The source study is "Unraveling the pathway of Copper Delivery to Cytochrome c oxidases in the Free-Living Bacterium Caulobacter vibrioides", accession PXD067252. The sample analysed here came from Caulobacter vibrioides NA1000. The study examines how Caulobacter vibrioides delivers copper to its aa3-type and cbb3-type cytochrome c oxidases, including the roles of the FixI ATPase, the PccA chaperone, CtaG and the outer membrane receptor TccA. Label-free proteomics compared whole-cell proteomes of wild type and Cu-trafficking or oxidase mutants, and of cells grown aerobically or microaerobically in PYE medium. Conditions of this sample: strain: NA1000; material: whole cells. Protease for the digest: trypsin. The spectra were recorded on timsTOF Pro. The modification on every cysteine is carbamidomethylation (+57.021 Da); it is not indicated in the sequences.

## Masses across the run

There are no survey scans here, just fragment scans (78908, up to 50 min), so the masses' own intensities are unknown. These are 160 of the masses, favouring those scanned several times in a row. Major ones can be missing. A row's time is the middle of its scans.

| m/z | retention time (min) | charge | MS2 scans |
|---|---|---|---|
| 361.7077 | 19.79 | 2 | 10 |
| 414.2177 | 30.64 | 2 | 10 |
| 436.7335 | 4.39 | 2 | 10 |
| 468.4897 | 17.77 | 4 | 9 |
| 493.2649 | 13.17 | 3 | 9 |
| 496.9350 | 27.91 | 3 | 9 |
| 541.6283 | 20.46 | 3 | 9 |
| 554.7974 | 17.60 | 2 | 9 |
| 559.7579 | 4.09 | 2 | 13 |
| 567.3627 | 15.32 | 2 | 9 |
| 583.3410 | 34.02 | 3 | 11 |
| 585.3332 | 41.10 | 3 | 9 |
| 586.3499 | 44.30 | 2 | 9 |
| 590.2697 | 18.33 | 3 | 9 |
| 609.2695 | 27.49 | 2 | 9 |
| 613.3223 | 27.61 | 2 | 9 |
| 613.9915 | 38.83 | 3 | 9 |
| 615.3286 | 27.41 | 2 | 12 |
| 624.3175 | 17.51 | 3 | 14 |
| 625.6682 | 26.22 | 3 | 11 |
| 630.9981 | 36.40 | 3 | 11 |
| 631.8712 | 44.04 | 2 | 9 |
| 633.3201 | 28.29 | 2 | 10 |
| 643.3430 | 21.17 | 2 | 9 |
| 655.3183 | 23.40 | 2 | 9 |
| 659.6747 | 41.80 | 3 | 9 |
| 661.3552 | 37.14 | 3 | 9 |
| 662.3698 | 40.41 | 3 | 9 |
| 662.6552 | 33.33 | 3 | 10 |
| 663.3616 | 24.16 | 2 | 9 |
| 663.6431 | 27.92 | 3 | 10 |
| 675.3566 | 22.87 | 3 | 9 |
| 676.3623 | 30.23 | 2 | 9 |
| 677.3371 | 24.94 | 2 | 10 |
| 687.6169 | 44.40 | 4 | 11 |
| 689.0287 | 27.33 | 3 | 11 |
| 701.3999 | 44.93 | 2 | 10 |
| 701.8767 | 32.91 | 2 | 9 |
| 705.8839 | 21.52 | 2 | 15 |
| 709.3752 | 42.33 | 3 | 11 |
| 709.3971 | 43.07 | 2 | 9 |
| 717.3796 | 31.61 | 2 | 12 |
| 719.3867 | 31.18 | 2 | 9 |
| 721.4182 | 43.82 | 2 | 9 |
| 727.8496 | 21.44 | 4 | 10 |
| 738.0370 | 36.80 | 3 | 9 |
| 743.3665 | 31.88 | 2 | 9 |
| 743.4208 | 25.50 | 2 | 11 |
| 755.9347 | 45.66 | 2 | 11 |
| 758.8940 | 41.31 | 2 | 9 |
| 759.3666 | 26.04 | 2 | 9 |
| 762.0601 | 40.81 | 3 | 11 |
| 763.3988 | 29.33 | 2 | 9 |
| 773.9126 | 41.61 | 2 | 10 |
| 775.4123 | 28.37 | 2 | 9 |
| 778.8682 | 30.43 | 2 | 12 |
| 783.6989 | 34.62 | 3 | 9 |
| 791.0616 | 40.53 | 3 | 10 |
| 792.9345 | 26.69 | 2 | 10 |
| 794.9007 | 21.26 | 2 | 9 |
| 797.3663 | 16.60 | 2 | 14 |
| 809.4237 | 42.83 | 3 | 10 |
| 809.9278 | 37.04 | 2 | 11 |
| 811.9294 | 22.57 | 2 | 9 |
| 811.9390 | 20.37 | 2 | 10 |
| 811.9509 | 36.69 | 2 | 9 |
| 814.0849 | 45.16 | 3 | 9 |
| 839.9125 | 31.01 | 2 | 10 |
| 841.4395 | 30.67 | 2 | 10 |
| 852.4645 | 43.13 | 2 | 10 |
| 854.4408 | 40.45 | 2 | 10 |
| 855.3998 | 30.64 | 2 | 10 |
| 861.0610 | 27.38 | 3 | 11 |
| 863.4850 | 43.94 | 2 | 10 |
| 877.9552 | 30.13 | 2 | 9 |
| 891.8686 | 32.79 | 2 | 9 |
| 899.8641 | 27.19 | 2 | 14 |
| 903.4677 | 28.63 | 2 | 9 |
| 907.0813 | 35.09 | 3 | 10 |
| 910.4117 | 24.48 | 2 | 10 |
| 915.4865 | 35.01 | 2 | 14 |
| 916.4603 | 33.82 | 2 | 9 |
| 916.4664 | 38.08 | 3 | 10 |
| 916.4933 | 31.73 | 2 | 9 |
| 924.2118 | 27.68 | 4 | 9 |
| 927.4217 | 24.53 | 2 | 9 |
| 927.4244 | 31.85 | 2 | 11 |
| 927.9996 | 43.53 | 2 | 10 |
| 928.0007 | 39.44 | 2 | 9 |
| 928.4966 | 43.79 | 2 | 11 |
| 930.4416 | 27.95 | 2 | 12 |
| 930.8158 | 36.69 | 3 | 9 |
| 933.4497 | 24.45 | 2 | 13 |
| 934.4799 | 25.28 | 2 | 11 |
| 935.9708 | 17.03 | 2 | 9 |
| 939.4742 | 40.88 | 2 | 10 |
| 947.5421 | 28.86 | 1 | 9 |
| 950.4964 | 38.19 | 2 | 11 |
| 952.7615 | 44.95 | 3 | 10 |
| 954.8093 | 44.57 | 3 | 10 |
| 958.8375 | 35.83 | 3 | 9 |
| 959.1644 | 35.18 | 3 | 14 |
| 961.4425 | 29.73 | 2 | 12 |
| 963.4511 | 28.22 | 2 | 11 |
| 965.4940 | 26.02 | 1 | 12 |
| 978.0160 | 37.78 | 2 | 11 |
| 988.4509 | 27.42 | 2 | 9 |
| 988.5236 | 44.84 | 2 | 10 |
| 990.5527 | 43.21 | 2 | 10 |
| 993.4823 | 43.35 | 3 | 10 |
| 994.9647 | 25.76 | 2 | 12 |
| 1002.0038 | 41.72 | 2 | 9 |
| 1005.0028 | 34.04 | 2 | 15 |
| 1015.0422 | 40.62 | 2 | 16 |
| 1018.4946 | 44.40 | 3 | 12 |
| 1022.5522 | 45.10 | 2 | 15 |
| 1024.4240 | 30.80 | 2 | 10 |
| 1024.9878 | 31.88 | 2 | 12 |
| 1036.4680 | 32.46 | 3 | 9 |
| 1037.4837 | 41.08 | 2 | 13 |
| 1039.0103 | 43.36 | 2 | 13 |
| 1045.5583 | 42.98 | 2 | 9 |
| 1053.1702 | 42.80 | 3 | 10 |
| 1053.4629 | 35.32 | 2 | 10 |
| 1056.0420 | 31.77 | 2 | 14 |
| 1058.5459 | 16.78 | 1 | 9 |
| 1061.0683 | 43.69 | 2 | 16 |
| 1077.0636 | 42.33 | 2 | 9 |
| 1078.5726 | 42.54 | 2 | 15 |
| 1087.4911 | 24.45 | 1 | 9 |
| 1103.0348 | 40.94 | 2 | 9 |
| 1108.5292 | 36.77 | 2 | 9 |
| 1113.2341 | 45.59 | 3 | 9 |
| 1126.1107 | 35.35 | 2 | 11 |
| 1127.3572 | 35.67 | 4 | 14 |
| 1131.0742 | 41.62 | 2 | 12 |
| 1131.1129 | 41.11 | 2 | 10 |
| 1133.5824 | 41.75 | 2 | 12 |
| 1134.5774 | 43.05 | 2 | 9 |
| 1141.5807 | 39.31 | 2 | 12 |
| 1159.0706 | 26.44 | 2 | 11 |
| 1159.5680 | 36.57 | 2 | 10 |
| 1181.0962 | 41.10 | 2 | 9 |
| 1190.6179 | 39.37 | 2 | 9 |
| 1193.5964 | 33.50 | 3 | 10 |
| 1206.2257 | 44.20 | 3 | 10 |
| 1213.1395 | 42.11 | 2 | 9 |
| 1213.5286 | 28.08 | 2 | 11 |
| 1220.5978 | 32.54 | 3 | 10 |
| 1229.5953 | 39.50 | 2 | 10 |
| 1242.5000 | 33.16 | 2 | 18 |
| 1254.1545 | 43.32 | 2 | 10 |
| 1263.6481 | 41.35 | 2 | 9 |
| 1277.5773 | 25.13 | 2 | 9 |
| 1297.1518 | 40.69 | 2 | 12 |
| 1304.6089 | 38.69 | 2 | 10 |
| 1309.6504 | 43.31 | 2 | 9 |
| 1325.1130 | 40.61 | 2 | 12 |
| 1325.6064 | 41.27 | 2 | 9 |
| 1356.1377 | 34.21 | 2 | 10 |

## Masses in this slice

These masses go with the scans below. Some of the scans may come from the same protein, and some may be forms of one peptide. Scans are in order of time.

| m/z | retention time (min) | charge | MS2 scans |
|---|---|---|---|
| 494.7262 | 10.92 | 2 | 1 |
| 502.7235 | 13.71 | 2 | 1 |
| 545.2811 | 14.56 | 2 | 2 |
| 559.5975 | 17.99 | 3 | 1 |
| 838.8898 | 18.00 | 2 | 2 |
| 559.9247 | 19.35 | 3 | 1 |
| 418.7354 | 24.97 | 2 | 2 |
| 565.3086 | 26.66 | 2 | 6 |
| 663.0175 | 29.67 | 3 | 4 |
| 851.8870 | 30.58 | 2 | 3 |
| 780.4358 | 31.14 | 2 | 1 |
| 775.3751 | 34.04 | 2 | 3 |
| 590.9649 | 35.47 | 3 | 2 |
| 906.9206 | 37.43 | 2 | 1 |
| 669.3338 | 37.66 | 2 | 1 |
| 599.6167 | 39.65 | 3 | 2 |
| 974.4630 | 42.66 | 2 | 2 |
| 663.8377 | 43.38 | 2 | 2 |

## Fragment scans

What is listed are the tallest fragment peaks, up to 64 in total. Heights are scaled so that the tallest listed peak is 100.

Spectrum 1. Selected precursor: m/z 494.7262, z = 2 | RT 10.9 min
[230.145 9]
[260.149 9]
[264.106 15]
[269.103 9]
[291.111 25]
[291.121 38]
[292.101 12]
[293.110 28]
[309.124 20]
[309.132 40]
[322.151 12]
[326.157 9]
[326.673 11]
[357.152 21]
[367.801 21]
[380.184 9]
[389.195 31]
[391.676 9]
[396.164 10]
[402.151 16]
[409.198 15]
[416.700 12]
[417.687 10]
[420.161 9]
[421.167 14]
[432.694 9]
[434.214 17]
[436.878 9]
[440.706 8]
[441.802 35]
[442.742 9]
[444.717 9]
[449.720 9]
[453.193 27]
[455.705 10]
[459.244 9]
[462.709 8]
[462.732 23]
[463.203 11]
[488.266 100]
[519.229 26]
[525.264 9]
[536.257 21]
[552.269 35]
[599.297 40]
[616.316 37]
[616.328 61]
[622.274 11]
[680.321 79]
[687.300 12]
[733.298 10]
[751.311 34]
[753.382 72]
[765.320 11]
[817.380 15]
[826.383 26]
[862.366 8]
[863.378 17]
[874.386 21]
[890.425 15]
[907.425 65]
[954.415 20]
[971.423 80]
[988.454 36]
Shortlist: {"GNHQVMM(+15.99)R": "80%", "GNHQVM(+15.99)MR": "20%"}
Too few site-determining ions to place the modification firmly.
Annotated peaks for the first candidate: b(3)-H2O = 291.121; b(3)-NH3 = 292.101; b(3) = 309.132; y(2) = 322.151; y(3)-CH4SO = 389.195; y(6)(2+) = 409.198; b(4)-NH3 = 420.161; y(3) = 453.193; y(4)-CH4SO = 488.266; b(5)-NH3 = 519.229; b(5) = 536.257; y(4) = 552.269; y(5) = 680.321; y(6)-CH4SO = 753.382; y(6) = 817.380

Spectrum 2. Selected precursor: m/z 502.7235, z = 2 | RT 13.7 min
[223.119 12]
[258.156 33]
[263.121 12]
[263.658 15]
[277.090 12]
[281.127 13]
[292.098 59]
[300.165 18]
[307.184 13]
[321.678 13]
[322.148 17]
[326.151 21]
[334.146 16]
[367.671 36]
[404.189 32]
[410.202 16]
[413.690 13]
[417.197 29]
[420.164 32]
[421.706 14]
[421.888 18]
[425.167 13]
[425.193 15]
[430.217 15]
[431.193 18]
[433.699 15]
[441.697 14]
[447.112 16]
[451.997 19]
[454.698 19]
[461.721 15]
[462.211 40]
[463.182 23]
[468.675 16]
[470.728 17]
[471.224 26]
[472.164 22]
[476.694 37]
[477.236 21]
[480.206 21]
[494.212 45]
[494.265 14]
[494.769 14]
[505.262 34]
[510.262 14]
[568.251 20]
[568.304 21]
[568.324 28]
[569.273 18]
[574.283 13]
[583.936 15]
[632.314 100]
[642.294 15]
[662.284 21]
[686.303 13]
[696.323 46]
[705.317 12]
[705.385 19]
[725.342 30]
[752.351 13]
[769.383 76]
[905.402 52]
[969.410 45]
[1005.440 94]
Shortlist: {"GNHQVM(+15.99)M(+15.99)R": "90%"}
Annotated peaks: y(2)-CH4SO = 258.156; y(2) = 322.148; y(6)(2+) = 417.197; b(4)-NH3 = 420.164; prec-CH4SO(2+) = 470.728; prec-NH3(2+) = 494.212; y(4) = 568.251; y(5)-CH4SO = 632.314; y(5) = 696.323

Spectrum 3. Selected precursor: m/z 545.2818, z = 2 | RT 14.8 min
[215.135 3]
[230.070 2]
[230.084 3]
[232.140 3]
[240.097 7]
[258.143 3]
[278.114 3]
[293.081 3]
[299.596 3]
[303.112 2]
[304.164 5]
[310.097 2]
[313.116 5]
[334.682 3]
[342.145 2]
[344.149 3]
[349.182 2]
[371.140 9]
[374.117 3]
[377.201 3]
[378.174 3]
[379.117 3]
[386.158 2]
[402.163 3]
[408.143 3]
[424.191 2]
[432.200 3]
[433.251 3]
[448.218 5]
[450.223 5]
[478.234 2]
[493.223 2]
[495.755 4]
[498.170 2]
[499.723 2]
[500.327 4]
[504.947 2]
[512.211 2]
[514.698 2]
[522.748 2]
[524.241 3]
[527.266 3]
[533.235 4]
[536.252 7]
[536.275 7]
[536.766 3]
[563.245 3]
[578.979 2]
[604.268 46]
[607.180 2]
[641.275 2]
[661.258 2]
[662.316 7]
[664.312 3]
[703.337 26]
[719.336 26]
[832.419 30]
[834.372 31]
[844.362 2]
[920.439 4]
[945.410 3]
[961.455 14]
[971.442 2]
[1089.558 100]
Shortlist: {"KELGVDSEGR": "99%"}
Annotated peaks: y(2) = 232.140; b(2) = 258.143; y(4) = 448.218; prec-H2O(2+) = 536.275; prec-NH3(2+) = 536.766; y(5) = 563.245; y(6) = 662.316; y(7) = 719.336; y(8) = 832.419; y(9) = 961.455; prec = 1089.558

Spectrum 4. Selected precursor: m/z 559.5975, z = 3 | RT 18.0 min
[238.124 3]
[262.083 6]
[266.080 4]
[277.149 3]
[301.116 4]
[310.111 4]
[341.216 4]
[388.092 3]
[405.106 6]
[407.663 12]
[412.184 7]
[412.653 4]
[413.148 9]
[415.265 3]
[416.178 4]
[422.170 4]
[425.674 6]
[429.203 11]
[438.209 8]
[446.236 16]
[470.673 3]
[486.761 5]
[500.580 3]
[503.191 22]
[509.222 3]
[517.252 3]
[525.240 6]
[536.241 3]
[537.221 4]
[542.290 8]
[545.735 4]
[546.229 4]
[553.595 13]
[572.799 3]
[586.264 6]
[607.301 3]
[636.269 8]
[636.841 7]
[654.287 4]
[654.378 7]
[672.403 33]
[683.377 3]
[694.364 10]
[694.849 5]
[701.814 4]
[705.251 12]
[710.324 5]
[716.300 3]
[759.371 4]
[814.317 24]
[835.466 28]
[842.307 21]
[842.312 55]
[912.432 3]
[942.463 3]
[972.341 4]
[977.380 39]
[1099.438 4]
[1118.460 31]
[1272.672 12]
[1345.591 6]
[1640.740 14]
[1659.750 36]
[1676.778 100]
Shortlist: {"CEDKGDHYLINGQK": "99%"}
Annotated peaks: a(2) = 262.083; b(3) = 405.106; b(7)-H2O(2+) = 412.653; b(7)-NH3(2+) = 413.148; DKGD internal = 416.178; y(4)-NH3 = 429.203; KGDH internal = 438.209; y(4) = 446.236; y(8)(2+) = 486.761; b(8)(2+) = 503.191; y(5)-NH3 = 542.290; prec-H2O(3+) = 553.595; y(10)(2+) = 572.799; y(11)(2+) = 636.841; y(6) = 672.403; y(12)(2+) = 694.364; b(12)(2+) = 701.814; b(6) = 705.251; a(7) = 814.317; y(7) = 835.466; b(7) = 842.312; b(9) = 1118.460; y(11) = 1272.672; b(11) = 1345.591; prec = 1676.778

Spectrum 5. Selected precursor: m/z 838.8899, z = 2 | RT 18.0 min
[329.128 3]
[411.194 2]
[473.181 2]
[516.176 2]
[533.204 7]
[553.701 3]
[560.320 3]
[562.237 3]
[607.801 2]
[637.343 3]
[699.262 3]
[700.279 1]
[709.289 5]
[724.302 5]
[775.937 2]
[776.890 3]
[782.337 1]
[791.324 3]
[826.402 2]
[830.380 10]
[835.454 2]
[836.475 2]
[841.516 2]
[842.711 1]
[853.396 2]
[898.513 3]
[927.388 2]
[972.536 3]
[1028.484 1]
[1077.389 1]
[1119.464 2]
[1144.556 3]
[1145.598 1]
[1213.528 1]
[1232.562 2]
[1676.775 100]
Shortlist: {"CEDKGDHYLINGQK": "60%", "another sequence or form": "40%"}
Annotated peaks: b(4)-NH3 = 516.176; b(4) = 533.204; prec-NH3(2+) = 830.380; y(7) = 835.454; y(8) = 972.536; y(10) = 1144.556; b(10)-H2O = 1213.528; prec = 1676.775

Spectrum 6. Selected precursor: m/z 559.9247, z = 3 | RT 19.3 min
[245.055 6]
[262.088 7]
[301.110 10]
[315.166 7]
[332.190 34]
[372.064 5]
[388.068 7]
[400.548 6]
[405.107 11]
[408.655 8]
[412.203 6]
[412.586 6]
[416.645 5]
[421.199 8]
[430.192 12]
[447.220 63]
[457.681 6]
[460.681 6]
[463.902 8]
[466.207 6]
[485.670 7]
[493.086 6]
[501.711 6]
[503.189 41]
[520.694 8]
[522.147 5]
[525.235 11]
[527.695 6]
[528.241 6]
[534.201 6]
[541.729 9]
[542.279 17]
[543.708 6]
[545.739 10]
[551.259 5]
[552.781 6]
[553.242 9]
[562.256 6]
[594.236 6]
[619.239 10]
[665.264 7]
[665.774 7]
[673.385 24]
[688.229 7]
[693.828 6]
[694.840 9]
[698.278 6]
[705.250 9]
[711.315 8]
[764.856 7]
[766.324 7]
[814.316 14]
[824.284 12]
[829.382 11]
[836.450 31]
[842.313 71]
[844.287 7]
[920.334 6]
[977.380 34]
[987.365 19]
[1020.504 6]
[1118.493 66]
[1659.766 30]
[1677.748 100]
Compared with scan 4, the neutral mass is about 0.98 Da heavier. Shared peaks include scan 4's b(3), b(6), b(7) and b(8)(2+). Shifted by that mass, divided by the ion's charge: scan 4's y(4) to 447.220, y(6) to 673.385, y(7) to 836.450, y(12)(2+) to 694.840.
Shortlist: {"CEDKGDHYLIN(+0.98)GQK": "98%"}
Annotated peaks: a(2) = 262.088; y(3)-NH3 = 315.166; y(3) = 332.190; b(3) = 405.107; y(4)-NH3 = 430.192; y(4) = 447.220; b(8)(2+) = 503.189; b(11)-NH3(2+) = 665.264; y(6) = 673.385; b(6)-NH3 = 688.229; y(12)(2+) = 694.840; b(6) = 705.250; b(13)(2+) = 766.324; a(7) = 814.316; y(7) = 836.450; b(7) = 842.313; b(8)-H2O = 987.365; prec = 1677.748

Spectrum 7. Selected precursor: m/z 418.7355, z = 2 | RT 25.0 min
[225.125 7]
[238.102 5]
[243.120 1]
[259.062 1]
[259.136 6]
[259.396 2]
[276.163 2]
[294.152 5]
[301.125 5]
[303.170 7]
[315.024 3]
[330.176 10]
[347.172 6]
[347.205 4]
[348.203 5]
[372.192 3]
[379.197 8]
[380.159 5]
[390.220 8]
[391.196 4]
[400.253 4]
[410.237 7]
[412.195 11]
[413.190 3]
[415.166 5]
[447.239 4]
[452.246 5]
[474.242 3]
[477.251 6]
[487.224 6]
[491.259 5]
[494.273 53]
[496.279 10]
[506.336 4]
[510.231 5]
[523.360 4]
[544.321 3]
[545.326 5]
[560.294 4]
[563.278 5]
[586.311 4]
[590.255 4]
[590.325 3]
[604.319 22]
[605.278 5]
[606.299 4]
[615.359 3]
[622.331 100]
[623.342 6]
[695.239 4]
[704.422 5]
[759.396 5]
Shortlist: {"TLQFATR": "98%"}
Annotated peaks: y(2)-NH3 = 259.136; y(2) = 276.163; y(3)-NH3 = 330.176; QFA internal = 347.172; y(3) = 347.205; y(4)-NH3 = 477.251; y(4) = 494.273; y(5)-H2O = 604.319; y(5) = 622.331

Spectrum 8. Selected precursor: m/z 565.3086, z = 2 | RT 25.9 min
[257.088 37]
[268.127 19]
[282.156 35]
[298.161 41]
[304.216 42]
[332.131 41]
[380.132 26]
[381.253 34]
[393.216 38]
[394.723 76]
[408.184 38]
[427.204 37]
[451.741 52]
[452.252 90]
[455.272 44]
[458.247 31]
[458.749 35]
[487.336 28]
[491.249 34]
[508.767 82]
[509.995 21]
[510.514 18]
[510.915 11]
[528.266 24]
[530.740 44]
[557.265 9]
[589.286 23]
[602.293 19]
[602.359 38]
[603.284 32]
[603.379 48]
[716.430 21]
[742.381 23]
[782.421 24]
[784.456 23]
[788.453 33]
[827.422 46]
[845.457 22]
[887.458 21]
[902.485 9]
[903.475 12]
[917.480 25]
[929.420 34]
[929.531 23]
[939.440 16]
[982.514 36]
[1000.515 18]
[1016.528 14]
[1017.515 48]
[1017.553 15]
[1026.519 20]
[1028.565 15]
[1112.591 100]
Shortlist: {"LNGGWDIAKR": "99%"}
Annotated peaks: b(3)-NH3 = 268.127; y(6)(2+) = 394.723; y(8)(2+) = 451.741; y(4) = 487.336; y(9)(2+) = 508.767; b(5) = 528.266; y(5) = 602.359; y(6) = 788.453; y(7) = 845.457; y(8) = 902.485; y(9) = 1016.528

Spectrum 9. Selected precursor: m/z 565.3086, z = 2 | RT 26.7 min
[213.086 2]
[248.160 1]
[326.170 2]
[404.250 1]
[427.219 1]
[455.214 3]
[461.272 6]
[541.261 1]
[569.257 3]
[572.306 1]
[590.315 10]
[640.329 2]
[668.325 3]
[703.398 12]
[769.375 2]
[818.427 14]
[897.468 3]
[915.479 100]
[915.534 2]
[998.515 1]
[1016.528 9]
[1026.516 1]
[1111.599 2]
Shortlist: {"ITPDIEGGVTK": "99%"}
Annotated peaks: PD internal = 213.086; y(2) = 248.160; PDI internal = 326.170; y(4) = 404.250; b(4) = 427.219; PDIE internal = 455.214; y(5) = 461.272; PDIEGG internal = 569.257; y(6)-H2O = 572.306; y(6) = 590.315; y(7) = 703.398; y(8) = 818.427; y(9)-H2O = 897.468; y(9) = 915.479; y(10)-H2O = 998.515; y(10) = 1016.528

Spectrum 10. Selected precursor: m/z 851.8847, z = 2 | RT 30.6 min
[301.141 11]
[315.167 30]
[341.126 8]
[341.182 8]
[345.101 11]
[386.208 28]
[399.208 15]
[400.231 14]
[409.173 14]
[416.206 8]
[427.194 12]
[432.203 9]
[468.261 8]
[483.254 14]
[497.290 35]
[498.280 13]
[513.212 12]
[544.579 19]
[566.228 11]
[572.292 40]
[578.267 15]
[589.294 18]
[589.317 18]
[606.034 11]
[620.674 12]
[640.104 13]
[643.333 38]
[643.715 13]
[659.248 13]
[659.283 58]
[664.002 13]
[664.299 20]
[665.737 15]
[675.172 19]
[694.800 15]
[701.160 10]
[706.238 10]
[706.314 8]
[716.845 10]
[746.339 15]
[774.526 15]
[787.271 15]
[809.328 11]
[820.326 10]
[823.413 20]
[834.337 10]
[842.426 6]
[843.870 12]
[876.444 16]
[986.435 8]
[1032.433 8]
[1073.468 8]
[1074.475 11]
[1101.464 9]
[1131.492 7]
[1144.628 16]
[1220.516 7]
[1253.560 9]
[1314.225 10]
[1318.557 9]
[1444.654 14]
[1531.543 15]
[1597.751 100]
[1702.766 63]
Shortlist: {"SLNAPM(+15.99)GEDEAPWGGR": "90%"}
Annotated peaks: b(3) = 315.167; b(4) = 386.208; b(5) = 483.254; y(5) = 572.292; y(6) = 643.333; y(12)(2+) = 659.283; y(13)(2+) = 694.800; y(10) = 1073.468; y(12)-CH4SO = 1253.560

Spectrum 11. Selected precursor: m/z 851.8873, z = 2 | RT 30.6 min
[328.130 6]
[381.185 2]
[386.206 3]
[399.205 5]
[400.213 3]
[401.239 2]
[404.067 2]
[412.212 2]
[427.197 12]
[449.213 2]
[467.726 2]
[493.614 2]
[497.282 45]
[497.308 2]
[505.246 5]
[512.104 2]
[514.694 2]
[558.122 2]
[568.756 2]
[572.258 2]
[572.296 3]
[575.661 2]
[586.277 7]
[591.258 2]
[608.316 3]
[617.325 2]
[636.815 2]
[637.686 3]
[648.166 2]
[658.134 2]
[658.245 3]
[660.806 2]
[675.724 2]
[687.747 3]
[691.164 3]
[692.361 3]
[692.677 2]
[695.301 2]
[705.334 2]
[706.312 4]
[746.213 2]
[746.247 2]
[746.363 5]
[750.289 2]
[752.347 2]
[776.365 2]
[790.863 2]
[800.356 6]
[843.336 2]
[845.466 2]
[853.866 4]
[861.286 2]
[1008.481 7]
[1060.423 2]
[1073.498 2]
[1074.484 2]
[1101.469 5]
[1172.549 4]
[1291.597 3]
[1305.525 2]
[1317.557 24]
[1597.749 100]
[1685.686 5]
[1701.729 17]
Shortlist: {"SLNAPM(+15.99)GEDEAPWGGR": "60%", "another sequence or form": "40%"}
Annotated peaks: b(4) = 386.206; y(5) = 572.296; b(10) = 1060.423; y(12) = 1317.557

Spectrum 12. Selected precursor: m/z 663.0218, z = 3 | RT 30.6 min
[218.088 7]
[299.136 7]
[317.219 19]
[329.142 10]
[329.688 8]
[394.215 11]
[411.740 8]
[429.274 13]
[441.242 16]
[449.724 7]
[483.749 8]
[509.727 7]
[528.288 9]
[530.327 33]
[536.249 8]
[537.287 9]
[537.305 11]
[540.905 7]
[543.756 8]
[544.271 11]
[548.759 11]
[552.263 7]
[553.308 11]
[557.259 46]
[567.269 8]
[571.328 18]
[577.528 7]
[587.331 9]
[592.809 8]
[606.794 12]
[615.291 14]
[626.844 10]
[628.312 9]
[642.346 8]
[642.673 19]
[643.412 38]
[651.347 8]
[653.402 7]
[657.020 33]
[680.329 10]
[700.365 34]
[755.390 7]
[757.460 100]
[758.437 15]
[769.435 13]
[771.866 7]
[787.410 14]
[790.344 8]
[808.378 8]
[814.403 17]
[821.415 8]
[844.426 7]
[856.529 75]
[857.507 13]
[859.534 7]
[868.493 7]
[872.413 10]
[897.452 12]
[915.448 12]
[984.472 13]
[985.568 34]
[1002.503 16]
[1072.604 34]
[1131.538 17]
Shortlist: {"AKGNSIEGGTSEVNLNVVAK": "99%"}
Annotated peaks: y(3) = 317.219; b(10)-NH3(2+) = 449.724; y(10)-NH3(2+) = 528.288; y(5) = 530.327; b(6)-H2O = 553.308; b(12)-H2O(2+) = 557.259; b(6) = 571.328; y(11)(2+) = 587.331; b(13)-H2O(2+) = 606.794; y(6) = 643.412; prec-H2O(3+) = 657.020; b(7) = 700.365; y(7) = 757.460; b(9) = 814.403; y(8) = 856.529; b(10)-H2O = 897.452; b(10) = 915.448; b(11)-H2O = 984.472; y(9) = 985.568; b(11) = 1002.503; y(10) = 1072.604; b(12) = 1131.538

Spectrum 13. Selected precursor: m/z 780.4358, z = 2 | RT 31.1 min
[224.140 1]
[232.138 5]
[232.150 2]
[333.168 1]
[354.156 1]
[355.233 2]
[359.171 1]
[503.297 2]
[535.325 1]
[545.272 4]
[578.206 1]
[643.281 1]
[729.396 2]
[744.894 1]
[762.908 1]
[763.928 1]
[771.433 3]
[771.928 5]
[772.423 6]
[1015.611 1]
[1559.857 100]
Shortlist: {"QLIVELYRPTDGR": "90%"}
Annotated peaks: b(2)-H2O = 224.140; y(2) = 232.138; b(3) = 355.233; y(5) = 545.272; prec-H2O(2+) = 771.433; prec-NH3(2+) = 771.928; prec-NH3(2+) 13C = 772.423; b(8) = 1015.611; prec = 1559.857

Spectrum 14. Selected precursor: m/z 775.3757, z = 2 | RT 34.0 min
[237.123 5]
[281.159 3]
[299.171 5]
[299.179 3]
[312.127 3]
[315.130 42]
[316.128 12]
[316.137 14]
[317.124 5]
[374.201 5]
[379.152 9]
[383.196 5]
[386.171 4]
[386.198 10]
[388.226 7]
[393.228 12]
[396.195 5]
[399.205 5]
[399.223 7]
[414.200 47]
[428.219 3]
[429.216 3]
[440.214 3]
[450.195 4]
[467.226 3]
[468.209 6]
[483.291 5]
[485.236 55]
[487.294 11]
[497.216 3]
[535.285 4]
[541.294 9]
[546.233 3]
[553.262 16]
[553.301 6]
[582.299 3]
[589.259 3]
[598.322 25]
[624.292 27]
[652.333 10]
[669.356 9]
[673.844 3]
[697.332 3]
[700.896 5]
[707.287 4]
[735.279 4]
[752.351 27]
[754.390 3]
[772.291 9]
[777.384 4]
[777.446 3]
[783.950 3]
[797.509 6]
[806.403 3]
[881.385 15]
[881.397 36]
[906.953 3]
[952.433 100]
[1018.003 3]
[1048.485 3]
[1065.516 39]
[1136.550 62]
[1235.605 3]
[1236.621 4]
Shortlist: {"DAQVALAEQACFAR": "99%"}
Annotated peaks: AQV internal = 299.171; b(3) = 315.130; y(3) = 393.228; b(4)-H2O = 396.195; b(4) = 414.200; b(5)-H2O = 467.226; b(5)-NH3 = 468.209; b(5) = 485.236; y(4) = 553.262; b(6) = 598.322; y(5) = 624.292; b(7)-NH3 = 652.333; b(7) = 669.356; y(6) = 752.351; y(7) = 881.397; y(8) = 952.433; y(9)-NH3 = 1048.485; y(9) = 1065.516; y(10) = 1136.550; y(11) = 1235.605

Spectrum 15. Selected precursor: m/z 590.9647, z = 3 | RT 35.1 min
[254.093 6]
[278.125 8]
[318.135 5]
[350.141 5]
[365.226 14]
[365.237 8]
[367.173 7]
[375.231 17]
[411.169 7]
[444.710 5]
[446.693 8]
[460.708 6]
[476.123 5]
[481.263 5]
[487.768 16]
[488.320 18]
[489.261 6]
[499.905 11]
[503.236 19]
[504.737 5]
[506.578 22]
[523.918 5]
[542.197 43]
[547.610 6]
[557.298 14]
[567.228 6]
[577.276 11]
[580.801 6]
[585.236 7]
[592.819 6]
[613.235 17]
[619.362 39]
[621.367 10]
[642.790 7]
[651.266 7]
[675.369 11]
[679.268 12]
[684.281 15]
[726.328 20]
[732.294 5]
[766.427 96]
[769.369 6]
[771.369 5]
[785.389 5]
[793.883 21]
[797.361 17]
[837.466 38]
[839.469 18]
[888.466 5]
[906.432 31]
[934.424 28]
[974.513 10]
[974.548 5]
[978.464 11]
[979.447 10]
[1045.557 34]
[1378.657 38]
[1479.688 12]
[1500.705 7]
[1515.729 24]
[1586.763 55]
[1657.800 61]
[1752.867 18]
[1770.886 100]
Shortlist: {"LAAHSMDAHAFMLTVR": "99%"}
Annotated peaks: AAHS internal = 367.173; y(3) = 375.231; y(8)(2+) = 487.768; y(4) = 488.320; b(10)(2+) = 503.236; y(10)(2+) = 580.801; y(5) = 619.362; b(7) = 726.328; y(6) = 766.427; a(8) = 769.369; y(14)(2+) = 793.883; b(8) = 797.361; y(7) = 837.466; a(9) = 906.432; b(9) = 934.424; y(8) = 974.513; y(9) = 1045.557; y(12) = 1378.657; b(14)-H2O = 1479.688; y(13) = 1515.729; y(14) = 1586.763; y(15) = 1657.800; prec = 1770.886

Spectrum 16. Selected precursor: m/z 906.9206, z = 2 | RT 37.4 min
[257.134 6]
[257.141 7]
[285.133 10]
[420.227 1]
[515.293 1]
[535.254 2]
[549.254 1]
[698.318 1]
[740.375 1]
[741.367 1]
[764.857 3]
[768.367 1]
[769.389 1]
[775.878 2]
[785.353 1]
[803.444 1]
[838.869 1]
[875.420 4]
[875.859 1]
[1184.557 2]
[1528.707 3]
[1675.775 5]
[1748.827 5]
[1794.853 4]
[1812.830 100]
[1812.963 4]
Shortlist: {"HFPTGEVM(+15.99)SIYDAAMK": "90%"}
Annotated peaks: a(2) = 257.141; b(2) = 285.133; y(4) = 420.227; y(5) = 535.254; b(10)-H2O(2+) = 549.254; y(6) = 698.318; a(7) = 740.375; y(14)(2+) = 764.857; b(7) = 768.367; y(14) = 1528.707; y(15) = 1675.775; prec = 1812.830

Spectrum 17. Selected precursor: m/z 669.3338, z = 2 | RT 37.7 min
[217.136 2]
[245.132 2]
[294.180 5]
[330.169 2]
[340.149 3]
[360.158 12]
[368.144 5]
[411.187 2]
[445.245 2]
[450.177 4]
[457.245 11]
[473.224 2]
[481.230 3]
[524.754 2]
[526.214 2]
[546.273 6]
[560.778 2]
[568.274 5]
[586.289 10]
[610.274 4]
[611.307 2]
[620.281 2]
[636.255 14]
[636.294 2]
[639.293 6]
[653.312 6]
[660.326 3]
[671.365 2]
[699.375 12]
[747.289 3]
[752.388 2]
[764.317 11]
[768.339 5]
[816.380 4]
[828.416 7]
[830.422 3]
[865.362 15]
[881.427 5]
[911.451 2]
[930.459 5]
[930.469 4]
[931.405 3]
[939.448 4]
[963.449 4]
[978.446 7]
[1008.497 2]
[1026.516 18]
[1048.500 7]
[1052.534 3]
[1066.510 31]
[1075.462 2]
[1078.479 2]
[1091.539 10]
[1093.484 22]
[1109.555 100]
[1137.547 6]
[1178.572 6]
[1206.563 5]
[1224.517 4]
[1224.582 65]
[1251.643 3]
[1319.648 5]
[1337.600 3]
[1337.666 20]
Shortlist: {"IDT(-18.01)PTELEYFK": "80%", "IDTPT(-18.01)ELEYFK": "5%", "another sequence or form": "15%"}
Too few site-determining ions to place the modification firmly.
Annotated peaks for the first candidate: y(2) = 294.180; T(-18.01)PTE internal = 411.187; y(3) = 457.245; TELE internal = 473.224; y(9)-H2O(2+) = 546.273; y(4)-H2O = 568.274; y(4) = 586.289; prec-H2O(2+) = 660.326; y(5) = 699.375; b(7) = 752.388; y(6) = 828.416; b(8) = 881.427; y(7)-H2O = 911.451; y(8)-H2O = 1008.497; y(8) = 1026.516; y(9)-H2O = 1091.539; y(9) = 1109.555; y(10)-H2O = 1206.563; y(10) = 1224.582; prec = 1337.666

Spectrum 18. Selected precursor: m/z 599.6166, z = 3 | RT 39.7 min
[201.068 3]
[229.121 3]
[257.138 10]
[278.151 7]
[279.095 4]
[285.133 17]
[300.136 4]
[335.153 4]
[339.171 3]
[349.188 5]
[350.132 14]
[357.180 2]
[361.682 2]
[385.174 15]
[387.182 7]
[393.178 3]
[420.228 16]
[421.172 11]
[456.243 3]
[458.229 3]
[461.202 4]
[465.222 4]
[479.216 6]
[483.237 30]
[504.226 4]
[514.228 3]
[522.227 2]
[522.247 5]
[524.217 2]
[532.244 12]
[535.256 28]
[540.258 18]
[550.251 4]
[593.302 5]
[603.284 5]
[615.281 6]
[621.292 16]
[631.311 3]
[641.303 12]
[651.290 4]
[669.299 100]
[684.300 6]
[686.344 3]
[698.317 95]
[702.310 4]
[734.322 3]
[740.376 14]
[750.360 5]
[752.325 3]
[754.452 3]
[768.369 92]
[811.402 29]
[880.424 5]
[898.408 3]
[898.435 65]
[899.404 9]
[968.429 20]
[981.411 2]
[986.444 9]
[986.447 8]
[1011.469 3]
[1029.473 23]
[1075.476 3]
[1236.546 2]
Against scan 16, this peptide measures about 16.00 Da lighter. The peaks in common include that scan's b(2), b(7), y(4), y(5) and y(6).
Shortlist: {"HFPTGEVMSIYDAAMK": "99%"}
Annotated peaks: a(2) = 257.138; y(2) = 278.151; YD internal = 279.095; b(2) = 285.133; b(6)(2+) = 335.153; y(3) = 349.188; PTGE internal = 385.174; y(4) = 420.228; YDAA internal = 421.172; b(4)-H2O = 465.222; SIYD internal = 479.216; b(4) = 483.237; b(5)-H2O = 522.247; y(5) = 535.256; b(5) = 540.258; PTGEVM internal = 615.281; a(6) = 641.303; b(6)-H2O = 651.290; b(6) = 669.299; y(6) = 698.317; a(7) = 740.376; b(7)-H2O = 750.360; b(7) = 768.369; y(7) = 811.402; y(8)-H2O = 880.424; y(8) = 898.435; b(8) = 899.404; b(9)-H2O = 968.429; b(9) = 986.444; y(9)-H2O = 1011.469; y(9) = 1029.473

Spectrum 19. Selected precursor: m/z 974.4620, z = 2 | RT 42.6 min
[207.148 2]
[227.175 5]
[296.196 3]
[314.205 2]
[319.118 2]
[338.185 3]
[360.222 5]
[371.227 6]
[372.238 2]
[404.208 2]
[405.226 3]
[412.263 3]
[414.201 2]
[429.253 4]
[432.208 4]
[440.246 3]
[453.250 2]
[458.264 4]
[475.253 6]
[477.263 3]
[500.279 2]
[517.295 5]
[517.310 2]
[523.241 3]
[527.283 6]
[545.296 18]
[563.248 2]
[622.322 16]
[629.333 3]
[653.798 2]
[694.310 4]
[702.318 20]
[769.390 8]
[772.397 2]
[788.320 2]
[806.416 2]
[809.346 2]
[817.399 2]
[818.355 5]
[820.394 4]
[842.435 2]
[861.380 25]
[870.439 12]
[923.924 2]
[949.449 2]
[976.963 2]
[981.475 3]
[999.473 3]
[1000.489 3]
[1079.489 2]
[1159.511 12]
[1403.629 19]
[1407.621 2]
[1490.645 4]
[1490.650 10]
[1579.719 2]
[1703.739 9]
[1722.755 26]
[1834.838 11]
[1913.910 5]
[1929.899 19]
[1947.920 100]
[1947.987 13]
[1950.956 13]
Shortlist: {"LISGSSPFCETFFDNVK": "99%"}
Annotated peaks: b(2) = 227.175; b(3)-H2O = 296.196; b(3) = 314.205; y(3) = 360.222; b(4) = 371.227; b(5)-H2O = 440.246; b(5) = 458.264; y(4) = 475.253; b(6)-H2O = 527.283; b(6) = 545.296; y(5) = 622.322; y(10)(2+) = 653.798; y(11)(2+) = 702.318; y(6) = 769.390; y(14)-NH3(2+) = 809.346; y(15)(2+) = 861.380; y(7) = 870.439; b(9) = 949.449; y(8)-H2O = 981.475; y(8) = 999.473; y(9) = 1159.511; y(11) = 1403.629; y(12) = 1490.650; y(15)-H2O = 1703.739; y(16) = 1834.838; prec = 1947.920

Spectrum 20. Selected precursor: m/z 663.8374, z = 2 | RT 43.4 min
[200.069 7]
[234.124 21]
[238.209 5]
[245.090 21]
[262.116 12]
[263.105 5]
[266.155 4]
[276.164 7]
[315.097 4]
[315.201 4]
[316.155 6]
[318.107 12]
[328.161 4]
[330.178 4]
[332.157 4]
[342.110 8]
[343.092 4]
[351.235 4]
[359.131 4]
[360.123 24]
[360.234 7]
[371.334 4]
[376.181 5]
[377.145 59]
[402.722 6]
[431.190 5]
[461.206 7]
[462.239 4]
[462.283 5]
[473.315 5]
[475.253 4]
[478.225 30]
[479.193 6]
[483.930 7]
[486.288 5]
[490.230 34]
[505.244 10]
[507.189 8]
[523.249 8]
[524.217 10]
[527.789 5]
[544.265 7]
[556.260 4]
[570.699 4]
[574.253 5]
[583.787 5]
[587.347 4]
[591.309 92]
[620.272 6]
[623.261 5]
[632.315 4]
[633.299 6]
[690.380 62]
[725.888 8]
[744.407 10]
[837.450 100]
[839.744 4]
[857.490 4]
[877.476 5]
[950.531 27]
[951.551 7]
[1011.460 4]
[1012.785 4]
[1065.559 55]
Shortlist: {"NFDIFVISDTR": "99%"}
Annotated peaks: a(2) = 234.124; b(2)-NH3 = 245.090; b(2) = 262.116; FD internal = 263.105; y(2) = 276.164; b(3)-H2O = 359.131; b(3)-NH3 = 360.123; b(3) = 377.145; y(4)-NH3 = 461.206; IFVI internal = 473.315; DIFV internal = 475.253; y(4) = 478.225; b(4) = 490.230; y(5) = 591.309; b(5)-NH3 = 620.272; y(6) = 690.380; y(7) = 837.450; y(8) = 950.531; y(9) = 1065.559

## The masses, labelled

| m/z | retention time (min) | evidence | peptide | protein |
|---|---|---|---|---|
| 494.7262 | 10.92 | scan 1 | GNHQVMM(+15.99)R (site uncertain) | acnA |
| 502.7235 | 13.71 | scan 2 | GNHQVM(+15.99)M(+15.99)R | acnA |
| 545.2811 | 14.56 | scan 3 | KELGVDSEGR | Acyl-CoA dehydrogenase (A0A0H3CB66) |
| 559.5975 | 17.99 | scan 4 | CEDKGDHYLINGQK | Acyl-CoA dehydrogenase (A0A0H3CB66) |
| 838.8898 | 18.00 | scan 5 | CEDKGDHYLINGQK (uncertain) | Acyl-CoA dehydrogenase (A0A0H3CB66), if the peptide is right |
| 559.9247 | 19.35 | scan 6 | CEDKGDHYLIN(+0.98)GQK | Acyl-CoA dehydrogenase (A0A0H3CB66) |
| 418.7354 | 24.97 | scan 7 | TLQFATR | opgH |
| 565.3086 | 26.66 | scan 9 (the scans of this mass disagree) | ITPDIEGGVTK | acnA |
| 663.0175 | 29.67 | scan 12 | AKGNSIEGGTSEVNLNVVAK | Acyl-CoA dehydrogenase (A0A0H3CB66) |
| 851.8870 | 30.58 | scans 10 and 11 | SLNAPM(+15.99)GEDEAPWGGR | Acyl-CoA dehydrogenase (A0A0H3CB66) |
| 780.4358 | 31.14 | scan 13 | QLIVELYRPTDGR | acnA |
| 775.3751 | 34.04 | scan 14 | DAQVALAEQACFAR | opgH |
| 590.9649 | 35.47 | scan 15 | LAAHSMDAHAFMLTVR | Acyl-CoA dehydrogenase (A0A0H3CB66) |
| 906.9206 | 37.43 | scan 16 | HFPTGEVM(+15.99)SIYDAAMK | acnA |
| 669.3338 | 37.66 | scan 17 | IDT(-18.01)PTELEYFK (site uncertain) | acnA |
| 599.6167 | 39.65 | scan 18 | HFPTGEVMSIYDAAMK | acnA |
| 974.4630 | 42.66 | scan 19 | LISGSSPFCETFFDNVK | Acyl-CoA dehydrogenase (A0A0H3CB66) |
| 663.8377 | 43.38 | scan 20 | NFDIFVISDTR | opgH |

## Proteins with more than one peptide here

- Scans 1, 2, 9, 13, 16, 17 and 18: 5 peptides of Aconitate hydratase (acnA, A0A0H3CE29). These scans cover residues 713-720, 732-758, 847-859 and 869-879 of its 895 residues.
- Scans 3, 4, 6, 8, 10, 12, 15 and 19: 7 peptides of Acyl-CoA dehydrogenase (CCNA_02128, A0A0H3CB66). These scans cover residues 27-42, 153-166, 212-228, 238-247, 275-284, 294-309 and 373-392 of its 401 residues. Scans 5 and 11 may belong here too.
- Scans 7, 14 and 20: 3 peptides of Glucans biosynthesis glucosyltransferase H (opgH, B8GX72). These scans cover residues 178-202 and 287-293 of its 663 residues.